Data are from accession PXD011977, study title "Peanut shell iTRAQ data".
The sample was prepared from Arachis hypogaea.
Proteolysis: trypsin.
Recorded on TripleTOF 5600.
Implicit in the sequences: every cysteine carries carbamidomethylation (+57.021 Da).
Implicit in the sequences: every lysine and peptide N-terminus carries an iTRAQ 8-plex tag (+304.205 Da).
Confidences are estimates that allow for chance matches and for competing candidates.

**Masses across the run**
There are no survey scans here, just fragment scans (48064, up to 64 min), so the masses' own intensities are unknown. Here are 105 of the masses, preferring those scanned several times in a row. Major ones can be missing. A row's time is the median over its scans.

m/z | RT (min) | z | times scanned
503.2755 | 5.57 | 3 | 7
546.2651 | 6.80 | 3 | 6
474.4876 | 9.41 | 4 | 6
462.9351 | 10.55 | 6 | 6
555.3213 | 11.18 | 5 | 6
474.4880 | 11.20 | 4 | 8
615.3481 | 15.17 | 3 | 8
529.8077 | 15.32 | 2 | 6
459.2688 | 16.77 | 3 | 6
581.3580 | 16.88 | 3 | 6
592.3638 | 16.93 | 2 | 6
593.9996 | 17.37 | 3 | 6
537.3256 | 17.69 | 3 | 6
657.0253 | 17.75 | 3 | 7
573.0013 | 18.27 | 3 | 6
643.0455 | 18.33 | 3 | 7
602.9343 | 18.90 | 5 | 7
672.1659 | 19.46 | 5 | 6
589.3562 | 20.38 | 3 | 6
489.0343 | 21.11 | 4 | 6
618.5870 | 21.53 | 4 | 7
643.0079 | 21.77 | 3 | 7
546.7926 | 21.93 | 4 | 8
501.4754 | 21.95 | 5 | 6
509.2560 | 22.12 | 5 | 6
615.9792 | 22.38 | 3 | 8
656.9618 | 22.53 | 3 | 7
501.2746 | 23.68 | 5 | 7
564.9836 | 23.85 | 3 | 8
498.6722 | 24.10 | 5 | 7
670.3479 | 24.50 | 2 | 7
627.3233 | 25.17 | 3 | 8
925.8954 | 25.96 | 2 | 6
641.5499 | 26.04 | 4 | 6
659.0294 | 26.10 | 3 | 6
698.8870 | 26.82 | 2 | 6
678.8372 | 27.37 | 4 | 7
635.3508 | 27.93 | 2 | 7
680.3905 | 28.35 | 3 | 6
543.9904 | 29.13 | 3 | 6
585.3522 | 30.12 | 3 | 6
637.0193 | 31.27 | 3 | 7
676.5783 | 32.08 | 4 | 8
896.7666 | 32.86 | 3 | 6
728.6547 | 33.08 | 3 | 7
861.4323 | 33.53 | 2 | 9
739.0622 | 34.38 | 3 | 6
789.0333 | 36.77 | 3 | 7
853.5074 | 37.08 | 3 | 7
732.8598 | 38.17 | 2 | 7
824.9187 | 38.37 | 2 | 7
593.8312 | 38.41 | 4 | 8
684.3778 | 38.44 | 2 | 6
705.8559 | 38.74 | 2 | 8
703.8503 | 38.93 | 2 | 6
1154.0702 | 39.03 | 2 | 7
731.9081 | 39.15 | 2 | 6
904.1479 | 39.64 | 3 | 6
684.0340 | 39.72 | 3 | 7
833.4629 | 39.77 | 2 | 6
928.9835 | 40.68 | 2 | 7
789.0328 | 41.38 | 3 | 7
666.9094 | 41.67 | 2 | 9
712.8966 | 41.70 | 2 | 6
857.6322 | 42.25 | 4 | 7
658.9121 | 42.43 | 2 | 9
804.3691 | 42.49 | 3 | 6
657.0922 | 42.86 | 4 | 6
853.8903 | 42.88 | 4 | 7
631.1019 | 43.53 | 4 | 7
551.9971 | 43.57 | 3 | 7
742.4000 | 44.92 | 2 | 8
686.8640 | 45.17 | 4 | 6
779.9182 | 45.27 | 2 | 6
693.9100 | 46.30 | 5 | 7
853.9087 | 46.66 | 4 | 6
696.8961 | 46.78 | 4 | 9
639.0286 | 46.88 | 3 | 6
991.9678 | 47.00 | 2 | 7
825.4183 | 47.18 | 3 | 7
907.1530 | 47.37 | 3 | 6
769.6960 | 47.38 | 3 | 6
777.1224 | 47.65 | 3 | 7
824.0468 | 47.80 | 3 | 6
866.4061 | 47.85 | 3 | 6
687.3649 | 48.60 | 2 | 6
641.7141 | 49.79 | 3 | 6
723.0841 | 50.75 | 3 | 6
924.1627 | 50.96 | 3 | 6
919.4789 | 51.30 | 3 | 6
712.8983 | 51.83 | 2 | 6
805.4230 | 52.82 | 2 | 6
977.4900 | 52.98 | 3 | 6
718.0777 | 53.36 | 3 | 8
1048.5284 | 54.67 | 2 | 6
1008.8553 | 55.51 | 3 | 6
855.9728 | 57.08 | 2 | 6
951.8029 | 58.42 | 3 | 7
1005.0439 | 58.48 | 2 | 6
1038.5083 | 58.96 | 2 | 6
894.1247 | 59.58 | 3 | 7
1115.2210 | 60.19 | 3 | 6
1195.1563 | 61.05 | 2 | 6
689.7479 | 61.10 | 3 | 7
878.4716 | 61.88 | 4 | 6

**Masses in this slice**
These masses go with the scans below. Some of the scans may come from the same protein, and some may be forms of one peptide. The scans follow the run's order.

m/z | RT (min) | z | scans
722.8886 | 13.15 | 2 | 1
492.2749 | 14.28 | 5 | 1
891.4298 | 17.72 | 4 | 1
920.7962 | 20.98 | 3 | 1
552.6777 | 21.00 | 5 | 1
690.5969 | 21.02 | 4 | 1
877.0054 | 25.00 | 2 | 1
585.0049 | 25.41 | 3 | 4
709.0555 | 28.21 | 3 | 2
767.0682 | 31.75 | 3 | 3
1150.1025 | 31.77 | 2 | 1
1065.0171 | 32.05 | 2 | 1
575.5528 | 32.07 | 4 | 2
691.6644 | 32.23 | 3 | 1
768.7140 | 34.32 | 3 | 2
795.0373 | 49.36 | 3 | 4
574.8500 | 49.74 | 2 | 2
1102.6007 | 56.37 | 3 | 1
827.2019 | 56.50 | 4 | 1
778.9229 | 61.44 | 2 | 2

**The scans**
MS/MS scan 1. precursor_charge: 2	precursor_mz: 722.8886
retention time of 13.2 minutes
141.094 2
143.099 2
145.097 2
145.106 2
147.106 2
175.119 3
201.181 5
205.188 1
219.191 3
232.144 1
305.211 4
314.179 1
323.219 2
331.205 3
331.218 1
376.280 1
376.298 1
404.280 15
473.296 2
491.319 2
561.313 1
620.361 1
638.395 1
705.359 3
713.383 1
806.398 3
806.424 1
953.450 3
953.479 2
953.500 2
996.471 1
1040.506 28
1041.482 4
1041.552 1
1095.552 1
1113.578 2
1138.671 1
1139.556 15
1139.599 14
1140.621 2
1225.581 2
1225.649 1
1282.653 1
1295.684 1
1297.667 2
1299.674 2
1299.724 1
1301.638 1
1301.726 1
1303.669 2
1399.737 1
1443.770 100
Best match: not identified

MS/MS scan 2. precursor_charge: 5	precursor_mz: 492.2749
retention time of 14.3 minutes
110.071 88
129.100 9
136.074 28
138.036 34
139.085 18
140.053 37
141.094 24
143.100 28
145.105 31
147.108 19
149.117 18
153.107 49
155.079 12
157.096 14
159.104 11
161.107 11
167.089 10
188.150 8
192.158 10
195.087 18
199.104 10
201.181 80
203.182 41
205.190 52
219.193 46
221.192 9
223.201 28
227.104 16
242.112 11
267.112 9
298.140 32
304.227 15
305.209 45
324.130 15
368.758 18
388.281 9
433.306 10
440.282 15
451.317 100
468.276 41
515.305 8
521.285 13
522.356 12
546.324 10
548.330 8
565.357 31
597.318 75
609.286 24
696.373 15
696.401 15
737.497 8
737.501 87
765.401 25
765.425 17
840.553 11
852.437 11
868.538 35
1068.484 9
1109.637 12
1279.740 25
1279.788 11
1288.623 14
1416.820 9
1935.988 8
Best match: KMPGSLGHEFQDAK
Probability correct: 90%
Peak identities: 110.071 (Imm-H) | 242.112 (internal PGS) | 305.209 (intact tag) | 324.130 (internal GHE) | 433.306 (y1-H2O) | 451.317 (y1) | 521.285 (y6++) | 522.356 (y2) | 546.324 (b5-H2O++) | 737.501 (b1) | 840.553 (a2) | 852.437 (y13-NH3++) | 868.538 (b2) | 1279.788 (b7) | 1416.820 (b8) | 1935.988 (b12)

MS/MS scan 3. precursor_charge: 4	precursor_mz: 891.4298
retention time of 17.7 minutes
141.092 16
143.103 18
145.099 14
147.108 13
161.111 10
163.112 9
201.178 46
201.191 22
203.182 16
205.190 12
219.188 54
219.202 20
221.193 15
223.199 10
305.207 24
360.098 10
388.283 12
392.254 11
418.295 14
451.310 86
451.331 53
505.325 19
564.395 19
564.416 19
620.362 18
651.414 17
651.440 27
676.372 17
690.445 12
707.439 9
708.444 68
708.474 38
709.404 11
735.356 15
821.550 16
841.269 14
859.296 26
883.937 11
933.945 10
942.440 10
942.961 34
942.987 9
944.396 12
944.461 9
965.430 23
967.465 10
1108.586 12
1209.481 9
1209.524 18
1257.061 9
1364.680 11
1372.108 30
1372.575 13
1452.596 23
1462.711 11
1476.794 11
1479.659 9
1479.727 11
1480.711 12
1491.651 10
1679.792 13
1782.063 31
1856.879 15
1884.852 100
Best match: SIDDDDEDNEKPTNGEEDDLGSLK
Probability correct: 90%
Peak identities: 451.310 (y1) | 505.325 (b2) | 564.395 (y2) | 620.362 (b3) | 651.440 (y3) | 690.445 (y4-H2O) | 708.444 (y4) | 821.550 (y5) | 933.945 (b11-H2O++) | 942.961 (b11++) | 965.430 (b6) | 1209.524 (b8) | 1452.596 (b10) | 1462.711 (y11-H2O) | 1491.651 (b22-NH3++)

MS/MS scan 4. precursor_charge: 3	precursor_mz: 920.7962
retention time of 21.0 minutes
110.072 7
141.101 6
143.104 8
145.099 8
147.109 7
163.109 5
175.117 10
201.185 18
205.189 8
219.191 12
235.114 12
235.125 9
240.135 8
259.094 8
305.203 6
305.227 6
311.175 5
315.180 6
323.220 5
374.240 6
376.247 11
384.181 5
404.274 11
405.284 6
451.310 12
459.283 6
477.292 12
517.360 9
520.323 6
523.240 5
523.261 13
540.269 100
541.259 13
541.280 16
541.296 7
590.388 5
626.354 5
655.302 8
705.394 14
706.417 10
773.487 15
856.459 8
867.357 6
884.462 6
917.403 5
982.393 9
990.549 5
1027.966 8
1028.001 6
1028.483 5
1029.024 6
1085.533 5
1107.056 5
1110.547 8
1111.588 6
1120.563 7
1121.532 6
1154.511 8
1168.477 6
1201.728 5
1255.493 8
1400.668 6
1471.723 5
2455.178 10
Best match: ATIDPSATIEFRPNTADDPHMR via the M+1 peak
Probability correct: 90%
Peak identities: 110.072 (Imm-H) | 175.117 (y1) | 376.247 (b1) | 459.283 (b2-H2O) | 477.292 (b2) | 523.240 (y4-NH3) | 540.269 (y4) | 590.388 (b3) | 655.302 (y5) | 705.394 (b4) | 1028.001 (y18++) | 1110.547 (b18++)

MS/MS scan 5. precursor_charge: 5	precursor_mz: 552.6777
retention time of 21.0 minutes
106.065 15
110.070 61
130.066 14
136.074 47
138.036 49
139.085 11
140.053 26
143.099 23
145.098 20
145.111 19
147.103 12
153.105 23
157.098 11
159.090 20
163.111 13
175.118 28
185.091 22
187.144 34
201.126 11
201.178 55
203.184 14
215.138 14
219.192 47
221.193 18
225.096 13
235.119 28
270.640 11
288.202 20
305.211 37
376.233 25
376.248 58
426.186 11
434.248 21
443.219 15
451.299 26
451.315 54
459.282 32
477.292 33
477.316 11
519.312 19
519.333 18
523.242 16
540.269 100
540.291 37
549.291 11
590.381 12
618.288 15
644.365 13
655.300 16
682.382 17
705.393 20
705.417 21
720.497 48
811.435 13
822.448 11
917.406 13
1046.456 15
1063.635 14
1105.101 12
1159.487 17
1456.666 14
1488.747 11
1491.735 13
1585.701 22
Best match: ATIDPSATIEFRPNTADDPHMR
Probability correct: 90%
Peak identities: 110.070 (Imm-H) | 175.118 (y1) | 270.640 (y4++) | 305.211 (intact tag) | 376.248 (b1) | 426.186 (y3-NH3) | 443.219 (y3) | 459.282 (b2-H2O) | 477.292 (b2) | 523.242 (y4-NH3) | 540.269 (y4) | 590.381 (b3) | 655.300 (y5) | 705.417 (b4) | 1456.666 (y12) | 1585.701 (y13)

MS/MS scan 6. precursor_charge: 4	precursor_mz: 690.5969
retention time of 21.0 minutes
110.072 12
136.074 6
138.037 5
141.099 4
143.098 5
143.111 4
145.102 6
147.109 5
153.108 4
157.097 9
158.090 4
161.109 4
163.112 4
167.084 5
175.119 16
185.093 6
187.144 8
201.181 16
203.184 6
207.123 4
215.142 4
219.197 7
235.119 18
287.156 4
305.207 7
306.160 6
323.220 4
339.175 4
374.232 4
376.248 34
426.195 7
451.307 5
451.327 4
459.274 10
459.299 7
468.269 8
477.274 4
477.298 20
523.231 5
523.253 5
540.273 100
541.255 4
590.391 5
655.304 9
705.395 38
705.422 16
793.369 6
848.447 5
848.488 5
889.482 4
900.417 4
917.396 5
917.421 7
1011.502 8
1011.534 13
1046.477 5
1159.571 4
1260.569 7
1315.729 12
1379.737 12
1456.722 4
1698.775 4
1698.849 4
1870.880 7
Same neutral mass as scan 5, in a different charge state and at about the same time. Recurring here: scan 5's b1, b2, b3, y1, y4 and y5.
Best match: ATIDPSATIEFRPNTADDPHMR
Probability correct: 99%
Peak identities: 110.072 (Imm-H) | 157.097 (internal PS-CO) | 158.090 (y1-NH3) | 175.119 (y1) | 185.093 (internal PS) | 207.123 (internal PH-CO) | 235.119 (internal PH) | 306.160 (y2) | 376.248 (b1) | 426.195 (y3-NH3) | 477.298 (b2) | 523.253 (y4-NH3) | 540.273 (y4) | 590.391 (b3) | 655.304 (y5) | 705.395 (b4) | 793.369 (y13++) | 889.482 (b6) | 900.417 (y15++) | 1698.775 (y14) | 1870.880 (y16)

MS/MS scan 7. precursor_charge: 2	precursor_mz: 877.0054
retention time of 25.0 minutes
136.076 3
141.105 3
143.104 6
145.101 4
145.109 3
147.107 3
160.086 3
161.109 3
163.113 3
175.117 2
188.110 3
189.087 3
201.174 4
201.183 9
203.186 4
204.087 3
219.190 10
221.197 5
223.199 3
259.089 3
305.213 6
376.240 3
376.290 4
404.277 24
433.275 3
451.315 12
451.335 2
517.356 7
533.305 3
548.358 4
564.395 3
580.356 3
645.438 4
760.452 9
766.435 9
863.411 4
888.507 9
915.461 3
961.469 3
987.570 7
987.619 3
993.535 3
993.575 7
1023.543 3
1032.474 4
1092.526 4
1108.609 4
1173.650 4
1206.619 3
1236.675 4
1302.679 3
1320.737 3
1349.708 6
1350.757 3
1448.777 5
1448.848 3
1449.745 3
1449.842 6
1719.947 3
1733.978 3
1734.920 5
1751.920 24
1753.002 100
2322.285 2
Best match: VLQDGAVWEK
Probability correct: 99%
Peak identities: 305.213 (intact tag) | 376.290 (a1) | 404.277 (b1) | 451.315 (y1) | 517.356 (b2) | 580.356 (y2) | 760.452 (b4) | 766.435 (y3) | 888.507 (b6) | 987.570 (b7) | 993.575 (y6) | 1108.609 (y7) | 1173.650 (b8) | 1236.675 (y8) | 1302.679 (b9) | 1349.708 (y9) | 1753.002 (parent)

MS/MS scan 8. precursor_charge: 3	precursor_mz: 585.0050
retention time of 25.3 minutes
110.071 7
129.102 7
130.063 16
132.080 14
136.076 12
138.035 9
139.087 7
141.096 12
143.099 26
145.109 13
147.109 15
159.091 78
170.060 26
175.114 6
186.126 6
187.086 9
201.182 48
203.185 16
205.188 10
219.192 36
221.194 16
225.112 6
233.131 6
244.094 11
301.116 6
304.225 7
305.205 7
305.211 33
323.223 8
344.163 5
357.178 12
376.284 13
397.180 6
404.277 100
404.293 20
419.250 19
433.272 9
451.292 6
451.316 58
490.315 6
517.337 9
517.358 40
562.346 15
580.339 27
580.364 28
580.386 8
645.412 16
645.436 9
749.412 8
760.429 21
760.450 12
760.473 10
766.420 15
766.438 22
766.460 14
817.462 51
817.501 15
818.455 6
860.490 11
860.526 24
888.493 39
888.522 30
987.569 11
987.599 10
The same neutral mass as scan 7, in a different charge state and at about the same time. The peaks in common include that scan's b1, b2, b4, b6, b7, y1, y2 and y3.
Best match: VLQDGAVWEK
Probability correct: 99%
Peak identities: 159.091 (Imm-W) | 305.211 (intact tag) | 376.284 (a1) | 404.277 (b1) | 451.316 (y1) | 517.358 (b2) | 562.346 (y2-H2O) | 580.364 (y2) | 645.412 (b3) | 749.412 (y3-NH3) | 760.450 (b4) | 766.438 (y3) | 817.462 (b5) | 888.522 (b6) | 987.569 (b7)

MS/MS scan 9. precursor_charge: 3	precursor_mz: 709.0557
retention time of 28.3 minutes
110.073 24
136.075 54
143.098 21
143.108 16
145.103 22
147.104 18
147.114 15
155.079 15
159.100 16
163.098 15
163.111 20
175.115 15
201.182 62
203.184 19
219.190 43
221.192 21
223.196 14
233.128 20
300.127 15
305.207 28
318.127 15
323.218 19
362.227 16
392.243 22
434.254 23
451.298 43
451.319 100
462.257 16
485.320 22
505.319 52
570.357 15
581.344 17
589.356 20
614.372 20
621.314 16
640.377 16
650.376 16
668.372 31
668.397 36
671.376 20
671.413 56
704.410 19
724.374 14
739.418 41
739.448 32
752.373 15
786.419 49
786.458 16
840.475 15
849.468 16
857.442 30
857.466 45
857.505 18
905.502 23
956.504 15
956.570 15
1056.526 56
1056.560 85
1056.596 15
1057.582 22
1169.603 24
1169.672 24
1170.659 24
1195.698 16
Best match: SLYATTDLVADGYK
Probability correct: 99%
Peak identities: 136.075 (Imm-Y) | 318.127 (internal TTD) | 392.243 (b1) | 451.319 (y1) | 505.319 (b2) | 614.372 (y2) | 650.376 (b3-H2O) | 668.397 (b3) | 671.413 (y3) | 739.418 (b4) | 786.419 (y4) | 840.475 (b5) | 857.466 (y5) | 1056.560 (b7)

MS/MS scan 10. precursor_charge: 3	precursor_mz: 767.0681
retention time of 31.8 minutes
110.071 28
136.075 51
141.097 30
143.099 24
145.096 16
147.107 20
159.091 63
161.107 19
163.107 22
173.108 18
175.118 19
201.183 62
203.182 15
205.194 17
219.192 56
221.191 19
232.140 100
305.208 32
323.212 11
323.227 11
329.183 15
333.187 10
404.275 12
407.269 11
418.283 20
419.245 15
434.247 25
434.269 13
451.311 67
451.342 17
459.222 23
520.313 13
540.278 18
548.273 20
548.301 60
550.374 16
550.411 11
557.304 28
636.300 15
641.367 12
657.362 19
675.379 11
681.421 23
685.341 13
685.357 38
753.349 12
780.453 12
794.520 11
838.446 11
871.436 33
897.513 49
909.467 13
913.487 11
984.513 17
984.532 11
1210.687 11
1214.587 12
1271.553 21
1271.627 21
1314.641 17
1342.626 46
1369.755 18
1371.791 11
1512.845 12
Best match: ENHWLDDGAYLMVK
Probability correct: 99%
Peak identities: 110.071 (Imm-H) | 136.075 (Imm-Y) | 159.091 (Imm-W) | 434.247 (b1) | 451.311 (y1) | 520.313 (a2) | 548.301 (b2) | 636.300 (b8++) | 657.362 (a3) | 681.421 (y3) | 685.357 (b3) | 753.349 (b10++) | 794.520 (y4) | 871.436 (b4) | 984.513 (b5) | 1214.587 (b7) | 1314.641 (a9) | 1342.626 (b9)

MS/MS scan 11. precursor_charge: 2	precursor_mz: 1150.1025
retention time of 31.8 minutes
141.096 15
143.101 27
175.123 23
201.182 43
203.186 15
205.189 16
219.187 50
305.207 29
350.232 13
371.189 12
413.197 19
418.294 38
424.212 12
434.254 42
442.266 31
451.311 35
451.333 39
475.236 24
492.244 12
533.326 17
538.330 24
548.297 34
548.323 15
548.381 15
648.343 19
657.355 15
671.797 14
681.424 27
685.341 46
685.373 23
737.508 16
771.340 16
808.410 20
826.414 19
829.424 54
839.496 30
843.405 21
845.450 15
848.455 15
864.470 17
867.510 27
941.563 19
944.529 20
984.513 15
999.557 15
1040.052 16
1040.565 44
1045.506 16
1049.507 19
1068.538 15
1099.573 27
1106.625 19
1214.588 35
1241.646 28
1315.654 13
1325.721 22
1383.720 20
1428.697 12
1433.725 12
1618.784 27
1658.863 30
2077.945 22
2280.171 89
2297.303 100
The same neutral mass as scan 10, in a different charge state and at about the same time. The peaks in common include scan 10's b1, b2, b5, b7, y1 and y3.
Best match: ENHWLDDGAYLMVK
Probability correct: 90%
Peak identities: 434.254 (b1) | 451.311 (y1) | 548.297 (b2) | 657.355 (a3) | 681.424 (y3) | 984.513 (b5) | 1214.588 (b7) | 1618.784 (b11)

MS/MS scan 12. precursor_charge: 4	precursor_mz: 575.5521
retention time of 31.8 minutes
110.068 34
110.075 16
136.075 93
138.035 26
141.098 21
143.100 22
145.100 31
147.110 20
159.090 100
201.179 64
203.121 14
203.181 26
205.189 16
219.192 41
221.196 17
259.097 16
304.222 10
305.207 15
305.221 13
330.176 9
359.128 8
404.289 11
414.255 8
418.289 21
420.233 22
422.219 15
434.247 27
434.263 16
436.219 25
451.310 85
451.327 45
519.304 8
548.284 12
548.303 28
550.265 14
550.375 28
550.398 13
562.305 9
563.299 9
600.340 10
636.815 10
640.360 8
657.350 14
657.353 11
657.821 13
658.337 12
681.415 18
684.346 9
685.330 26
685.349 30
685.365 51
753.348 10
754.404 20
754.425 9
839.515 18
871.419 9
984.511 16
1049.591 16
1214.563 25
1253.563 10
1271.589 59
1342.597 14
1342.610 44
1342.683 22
The same neutral mass as scan 10, at another charge and at about the same time. Recurring here: scan 10's b3, b4, b5, b7, b9, b10++, y1 and y3.
Best match: ENHWLDDGAYLMVK
Probability correct: 99%
Peak identities: 110.068 (Imm-H) | 136.075 (Imm-Y) | 159.090 (Imm-W) | 305.207 (intact tag) | 434.263 (b1) | 436.219 (b4++) | 451.310 (y1) | 548.303 (b2) | 550.265 (b6++) | 550.375 (y2) | 657.353 (a3) | 658.337 (y9++) | 681.415 (y3) | 685.349 (b3) | 753.348 (b10++) | 871.419 (b4) | 984.511 (b5) | 1214.563 (b7) | 1253.563 (b8-H2O) | 1271.589 (b8) | 1342.610 (b9)

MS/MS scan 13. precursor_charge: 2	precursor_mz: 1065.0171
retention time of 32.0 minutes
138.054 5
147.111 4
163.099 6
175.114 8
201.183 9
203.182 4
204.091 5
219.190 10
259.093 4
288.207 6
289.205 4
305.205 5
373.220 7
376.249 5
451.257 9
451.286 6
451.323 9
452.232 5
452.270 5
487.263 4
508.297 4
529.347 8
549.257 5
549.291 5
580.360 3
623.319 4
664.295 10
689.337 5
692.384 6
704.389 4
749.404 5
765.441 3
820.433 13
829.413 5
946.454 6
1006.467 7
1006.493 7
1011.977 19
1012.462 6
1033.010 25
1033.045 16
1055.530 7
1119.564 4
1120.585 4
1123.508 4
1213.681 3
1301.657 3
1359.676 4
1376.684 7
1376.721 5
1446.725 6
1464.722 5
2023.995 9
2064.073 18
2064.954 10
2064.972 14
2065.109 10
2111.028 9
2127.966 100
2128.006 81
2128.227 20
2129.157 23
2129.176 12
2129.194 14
Best match: M(ox)EGDQEIWAGPLSGYR
Probability correct: 90%
Peak identities: 689.337 (b4-CH4SO) | 692.384 (y6) | 749.404 (y7) | 820.433 (y8) | 1006.493 (y9) | 1033.010 (parent-CH4SO++) | 1123.508 (b7) | 1359.676 (y12-NH3) | 1376.684 (y12)

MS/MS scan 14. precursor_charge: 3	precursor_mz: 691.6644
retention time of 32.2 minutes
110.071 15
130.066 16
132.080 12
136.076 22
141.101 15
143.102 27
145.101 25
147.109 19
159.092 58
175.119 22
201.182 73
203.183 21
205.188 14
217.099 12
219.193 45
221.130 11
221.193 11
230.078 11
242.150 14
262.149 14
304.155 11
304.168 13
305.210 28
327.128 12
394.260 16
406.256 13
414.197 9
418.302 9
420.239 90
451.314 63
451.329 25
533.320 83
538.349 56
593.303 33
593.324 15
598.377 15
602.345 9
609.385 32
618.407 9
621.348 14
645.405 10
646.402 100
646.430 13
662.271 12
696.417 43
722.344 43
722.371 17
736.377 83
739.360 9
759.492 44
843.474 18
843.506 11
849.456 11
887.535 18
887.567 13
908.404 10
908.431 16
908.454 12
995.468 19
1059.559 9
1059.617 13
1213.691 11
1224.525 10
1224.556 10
Best match: TTNDINDSWESMISR
Probability correct: 99%
Peak identities: 159.092 (Imm-W) | 175.119 (y1) | 262.149 (y2) | 305.210 (intact tag) | 406.256 (b1) | 593.303 (y5) | 621.348 (b3) | 722.344 (y6) | 736.377 (b4) | 849.456 (b5) | 908.431 (y7) | 995.468 (y8) | 1224.525 (y10)

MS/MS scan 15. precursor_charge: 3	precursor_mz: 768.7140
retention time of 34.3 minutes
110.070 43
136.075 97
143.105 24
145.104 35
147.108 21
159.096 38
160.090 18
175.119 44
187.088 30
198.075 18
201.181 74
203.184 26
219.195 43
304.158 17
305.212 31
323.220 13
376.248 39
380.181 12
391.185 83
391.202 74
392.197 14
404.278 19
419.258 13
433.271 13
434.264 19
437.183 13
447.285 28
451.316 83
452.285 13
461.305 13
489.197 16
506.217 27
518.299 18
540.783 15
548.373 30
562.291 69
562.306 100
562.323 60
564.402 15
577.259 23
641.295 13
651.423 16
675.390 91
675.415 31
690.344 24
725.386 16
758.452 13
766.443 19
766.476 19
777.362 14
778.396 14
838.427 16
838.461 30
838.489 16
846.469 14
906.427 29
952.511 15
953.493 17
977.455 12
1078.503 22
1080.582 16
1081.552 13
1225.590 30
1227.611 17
Best match: AADIYNQFTAESLANSER
Probability correct: 99%
Peak identities: 136.075 (Imm-Y) | 175.119 (y1) | 304.158 (y2) | 305.212 (intact tag) | 376.248 (b1) | 380.181 (y7-NH3++) | 391.185 (y3) | 447.285 (b2) | 562.306 (b3) | 675.390 (b4) | 838.461 (b5) | 952.511 (b6) | 1080.582 (b7) | 1227.611 (b8)

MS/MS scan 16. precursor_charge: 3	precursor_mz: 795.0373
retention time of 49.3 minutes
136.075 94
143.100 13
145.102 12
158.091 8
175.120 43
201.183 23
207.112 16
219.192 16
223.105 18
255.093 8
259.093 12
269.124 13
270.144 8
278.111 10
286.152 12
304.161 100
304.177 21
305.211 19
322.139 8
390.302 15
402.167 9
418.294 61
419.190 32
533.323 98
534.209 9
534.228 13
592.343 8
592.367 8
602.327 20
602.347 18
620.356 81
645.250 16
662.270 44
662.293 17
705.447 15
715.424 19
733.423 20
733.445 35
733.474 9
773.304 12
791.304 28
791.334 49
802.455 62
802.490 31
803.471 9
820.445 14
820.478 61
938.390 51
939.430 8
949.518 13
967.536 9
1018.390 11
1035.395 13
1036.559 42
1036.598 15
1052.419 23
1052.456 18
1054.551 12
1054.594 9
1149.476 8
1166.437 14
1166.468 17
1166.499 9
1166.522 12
Best match: no peptide assigned

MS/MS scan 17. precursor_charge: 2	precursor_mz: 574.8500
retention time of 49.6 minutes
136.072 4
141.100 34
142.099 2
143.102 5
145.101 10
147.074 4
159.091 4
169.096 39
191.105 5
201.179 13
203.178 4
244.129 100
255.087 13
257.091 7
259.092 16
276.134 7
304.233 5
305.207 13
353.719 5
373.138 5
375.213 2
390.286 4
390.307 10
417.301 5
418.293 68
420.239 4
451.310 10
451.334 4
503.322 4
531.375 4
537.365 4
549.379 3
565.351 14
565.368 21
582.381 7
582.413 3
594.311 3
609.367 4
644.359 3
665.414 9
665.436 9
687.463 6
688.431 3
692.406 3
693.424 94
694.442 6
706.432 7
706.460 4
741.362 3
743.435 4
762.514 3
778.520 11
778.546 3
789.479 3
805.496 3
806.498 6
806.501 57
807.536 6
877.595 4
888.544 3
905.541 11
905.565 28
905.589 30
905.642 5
Best match: IFQLVPAG
Probability correct: 98%
Peak identities: 141.100 (internal PA-CO) | 147.074 (y2) | 169.096 (internal PA) | 244.129 (y3) | 276.134 (internal FQ) | 390.307 (a1) | 418.293 (b1) | 537.365 (a2) | 565.368 (b2) | 665.436 (a3) | 693.424 (b3) | 789.479 (b4-NH3) | 806.501 (b4) | 888.544 (b5-NH3) | 905.565 (b5)

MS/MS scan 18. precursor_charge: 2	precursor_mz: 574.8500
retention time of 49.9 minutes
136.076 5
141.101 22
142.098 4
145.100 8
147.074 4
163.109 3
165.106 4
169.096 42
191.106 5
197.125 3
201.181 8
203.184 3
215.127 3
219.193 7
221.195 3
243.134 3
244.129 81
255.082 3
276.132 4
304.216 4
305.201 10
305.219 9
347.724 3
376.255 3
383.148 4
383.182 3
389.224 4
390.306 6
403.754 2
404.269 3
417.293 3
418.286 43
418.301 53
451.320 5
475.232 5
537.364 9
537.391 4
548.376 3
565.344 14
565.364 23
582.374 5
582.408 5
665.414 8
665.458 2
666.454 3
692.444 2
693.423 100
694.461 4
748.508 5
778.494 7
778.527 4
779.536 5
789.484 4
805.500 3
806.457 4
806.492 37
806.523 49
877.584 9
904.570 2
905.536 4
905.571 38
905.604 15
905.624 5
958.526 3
Same precursor as scan 17 and at about the same time. Shared peaks include that scan's b1, b2, b3, b5, y2 and y3.
Best match: IFQLVPAG
Probability correct: 98%
Peak identities: 141.101 (internal PA-CO) | 147.074 (y2) | 169.096 (internal PA) | 244.129 (y3) | 276.132 (internal FQ) | 390.306 (a1) | 418.301 (b1) | 537.364 (a2) | 565.364 (b2) | 693.423 (b3) | 789.484 (b4-NH3) | 806.523 (b4) | 877.584 (a5) | 905.571 (b5)

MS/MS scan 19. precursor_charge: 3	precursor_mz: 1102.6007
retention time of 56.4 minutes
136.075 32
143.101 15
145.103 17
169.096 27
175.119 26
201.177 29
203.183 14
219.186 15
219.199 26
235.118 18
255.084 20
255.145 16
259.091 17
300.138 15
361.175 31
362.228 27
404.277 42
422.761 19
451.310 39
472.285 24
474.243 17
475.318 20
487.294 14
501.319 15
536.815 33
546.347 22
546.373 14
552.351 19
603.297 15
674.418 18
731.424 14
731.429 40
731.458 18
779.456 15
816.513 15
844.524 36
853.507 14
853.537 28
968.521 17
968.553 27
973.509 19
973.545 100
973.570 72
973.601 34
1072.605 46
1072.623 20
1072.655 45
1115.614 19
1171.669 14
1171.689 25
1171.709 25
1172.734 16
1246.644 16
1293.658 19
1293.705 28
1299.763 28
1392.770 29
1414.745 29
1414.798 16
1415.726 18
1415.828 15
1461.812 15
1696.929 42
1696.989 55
Best match: GLAGAGLEVVQYGLASTPAMFN(deam)STLTK
Probability correct: 98%
Peak identities: 136.075 (Imm-Y) | 362.228 (b1) | 451.310 (y1) | 475.318 (b2) | 546.347 (b3) | 674.418 (b5) | 731.429 (b6) | 816.513 (a7) | 844.524 (b7) | 853.537 (y5) | 968.553 (y6) | 973.570 (b8) | 1072.623 (b9) | 1115.614 (y7) | 1171.689 (b10) | 1246.644 (y8) | 1299.763 (b11) | 1414.745 (y10)

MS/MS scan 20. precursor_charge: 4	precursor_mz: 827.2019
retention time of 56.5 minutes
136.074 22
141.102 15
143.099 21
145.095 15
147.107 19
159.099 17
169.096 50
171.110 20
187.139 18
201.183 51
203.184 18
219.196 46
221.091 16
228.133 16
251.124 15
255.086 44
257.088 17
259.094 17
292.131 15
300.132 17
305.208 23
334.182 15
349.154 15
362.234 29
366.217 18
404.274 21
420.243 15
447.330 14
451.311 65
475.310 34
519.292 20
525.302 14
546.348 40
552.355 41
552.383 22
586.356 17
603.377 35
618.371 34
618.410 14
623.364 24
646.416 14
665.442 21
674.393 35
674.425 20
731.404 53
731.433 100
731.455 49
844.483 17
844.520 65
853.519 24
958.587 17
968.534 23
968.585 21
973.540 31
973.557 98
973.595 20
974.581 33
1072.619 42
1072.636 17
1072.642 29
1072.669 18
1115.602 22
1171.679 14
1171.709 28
Same neutral mass as scan 19, in a different charge state and at about the same time. The peaks in common include scan 19's b5, b6, b7, b8, b9, b10, y1 and y5.
Best match: GLAGAGLEVVQYGLASTPAMFN(deam)STLTK
Probability correct: 70%
Other candidates: GLAGAGLEVVQYGLASTPAMFNSTLTK via the M+1 peak [20%]; GLAGAGLEVVQ(deam)YGLASTPAMFNSTLTK [5%]
Peak identities for the leading candidate: 136.074 (Imm-Y) | 362.234 (b1) | 447.330 (a2) | 451.311 (y1) | 475.310 (b2) | 546.348 (b3) | 552.355 (y2) | 603.377 (b4) | 646.416 (a5) | 665.442 (y3) | 674.425 (b5) | 731.433 (b6) | 844.520 (b7) | 853.519 (y5) | 973.557 (b8) | 1072.636 (b9) | 1171.709 (b10)

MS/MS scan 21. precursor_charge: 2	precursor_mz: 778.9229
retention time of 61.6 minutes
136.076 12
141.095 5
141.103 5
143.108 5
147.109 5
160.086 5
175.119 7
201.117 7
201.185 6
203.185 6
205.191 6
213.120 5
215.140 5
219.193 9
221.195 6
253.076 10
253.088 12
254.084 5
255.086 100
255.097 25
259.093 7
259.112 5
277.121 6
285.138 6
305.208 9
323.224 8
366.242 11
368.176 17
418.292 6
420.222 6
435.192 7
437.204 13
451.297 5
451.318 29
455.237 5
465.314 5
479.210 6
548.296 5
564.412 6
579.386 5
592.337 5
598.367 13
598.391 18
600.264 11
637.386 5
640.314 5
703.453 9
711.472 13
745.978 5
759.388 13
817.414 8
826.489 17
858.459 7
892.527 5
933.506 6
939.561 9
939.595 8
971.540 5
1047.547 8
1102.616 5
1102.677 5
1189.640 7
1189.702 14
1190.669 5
Best match: no confident match

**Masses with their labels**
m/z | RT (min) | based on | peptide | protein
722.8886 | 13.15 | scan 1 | unknown | -
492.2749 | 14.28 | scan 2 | KMPGSLGHEFQDAK | Alpha-galactosidase (A0A445DEB0)
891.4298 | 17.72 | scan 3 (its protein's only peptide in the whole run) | SIDDDDEDNEKPTNGEEDDLGSLK | Formamidopyrimidine-DNA glycosylase catalytic domain-containing protein (A0A445CIM6) (rests on one peptide)
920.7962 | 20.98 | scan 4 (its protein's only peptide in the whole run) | ATIDPSATIEFRPNTADDPHMR via the M+1 peak | UDP-glucuronate decarboxylase (A0A445AG99) (rests on one peptide)
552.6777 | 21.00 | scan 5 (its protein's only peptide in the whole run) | ATIDPSATIEFRPNTADDPHMR | UDP-glucuronate decarboxylase (A0A445AG99) (rests on one peptide)
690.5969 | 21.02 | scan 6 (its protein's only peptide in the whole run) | ATIDPSATIEFRPNTADDPHMR | UDP-glucuronate decarboxylase (A0A445AG99) (rests on one peptide)
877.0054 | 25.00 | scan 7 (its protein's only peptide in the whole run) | VLQDGAVWEK | coproporphyrinogen oxidase (A0A444YFW7) (rests on one peptide)
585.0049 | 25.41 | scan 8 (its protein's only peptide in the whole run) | VLQDGAVWEK | coproporphyrinogen oxidase (A0A444YFW7) (rests on one peptide)
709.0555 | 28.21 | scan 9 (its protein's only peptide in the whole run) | SLYATTDLVADGYK | Rhodanese domain-containing protein (A0A444WUR1) (rests on one peptide)
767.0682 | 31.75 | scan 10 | ENHWLDDGAYLMVK | phosphoglucomutase (alpha-D-glucose-1,6-bisphosphate-dependent) (A0A445BCX8)
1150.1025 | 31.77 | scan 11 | ENHWLDDGAYLMVK | phosphoglucomutase (alpha-D-glucose-1,6-bisphosphate-dependent) (A0A445BCX8)
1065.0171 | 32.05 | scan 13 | M(ox)EGDQEIWAGPLSGYR | Alpha-galactosidase (A0A445DEB0)
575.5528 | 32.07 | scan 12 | ENHWLDDGAYLMVK | phosphoglucomutase (alpha-D-glucose-1,6-bisphosphate-dependent) (A0A445BCX8)
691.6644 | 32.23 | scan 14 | TTNDINDSWESMISR | Alpha-galactosidase (A0A445DEB0)
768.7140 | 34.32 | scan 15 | AADIYNQFTAESLANSER | phosphoglucomutase (alpha-D-glucose-1,6-bisphosphate-dependent) (A0A445BCX8)
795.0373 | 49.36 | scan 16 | unknown | -
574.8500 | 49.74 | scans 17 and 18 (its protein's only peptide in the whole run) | IFQLVPAG | Rhodanese domain-containing protein (A0A444YHD9) (rests on one peptide)
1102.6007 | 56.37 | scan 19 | GLAGAGLEVVQYGLASTPAMFN(deam)STLTK | phosphoglucomutase (alpha-D-glucose-1,6-bisphosphate-dependent) (A0A445BCX8)
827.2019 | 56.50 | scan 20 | GLAGAGLEVVQYGLASTPAMFN(deam)STLTK (modification uncertain) | phosphoglucomutase (alpha-D-glucose-1,6-bisphosphate-dependent) (A0A445BCX8)
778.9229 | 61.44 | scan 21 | unknown | -

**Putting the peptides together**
- Scans 2, 13 and 14: 3 peptides of Alpha-galactosidase (Ahy_A04g018690, A0A445DEB0). These scans cover residues 147-160, 225-239 and 326-341 of its 408 residues.
- Scans 10, 11, 12, 15, 19 and 20: 3 peptides of phosphoglucomutase (alpha-D-glucose-1,6-bisphosphate-dependent) (Ahy_A09g041484, A0A445BCX8). These scans cover residues 175-201, 248-265 and 470-483 of its 654 residues.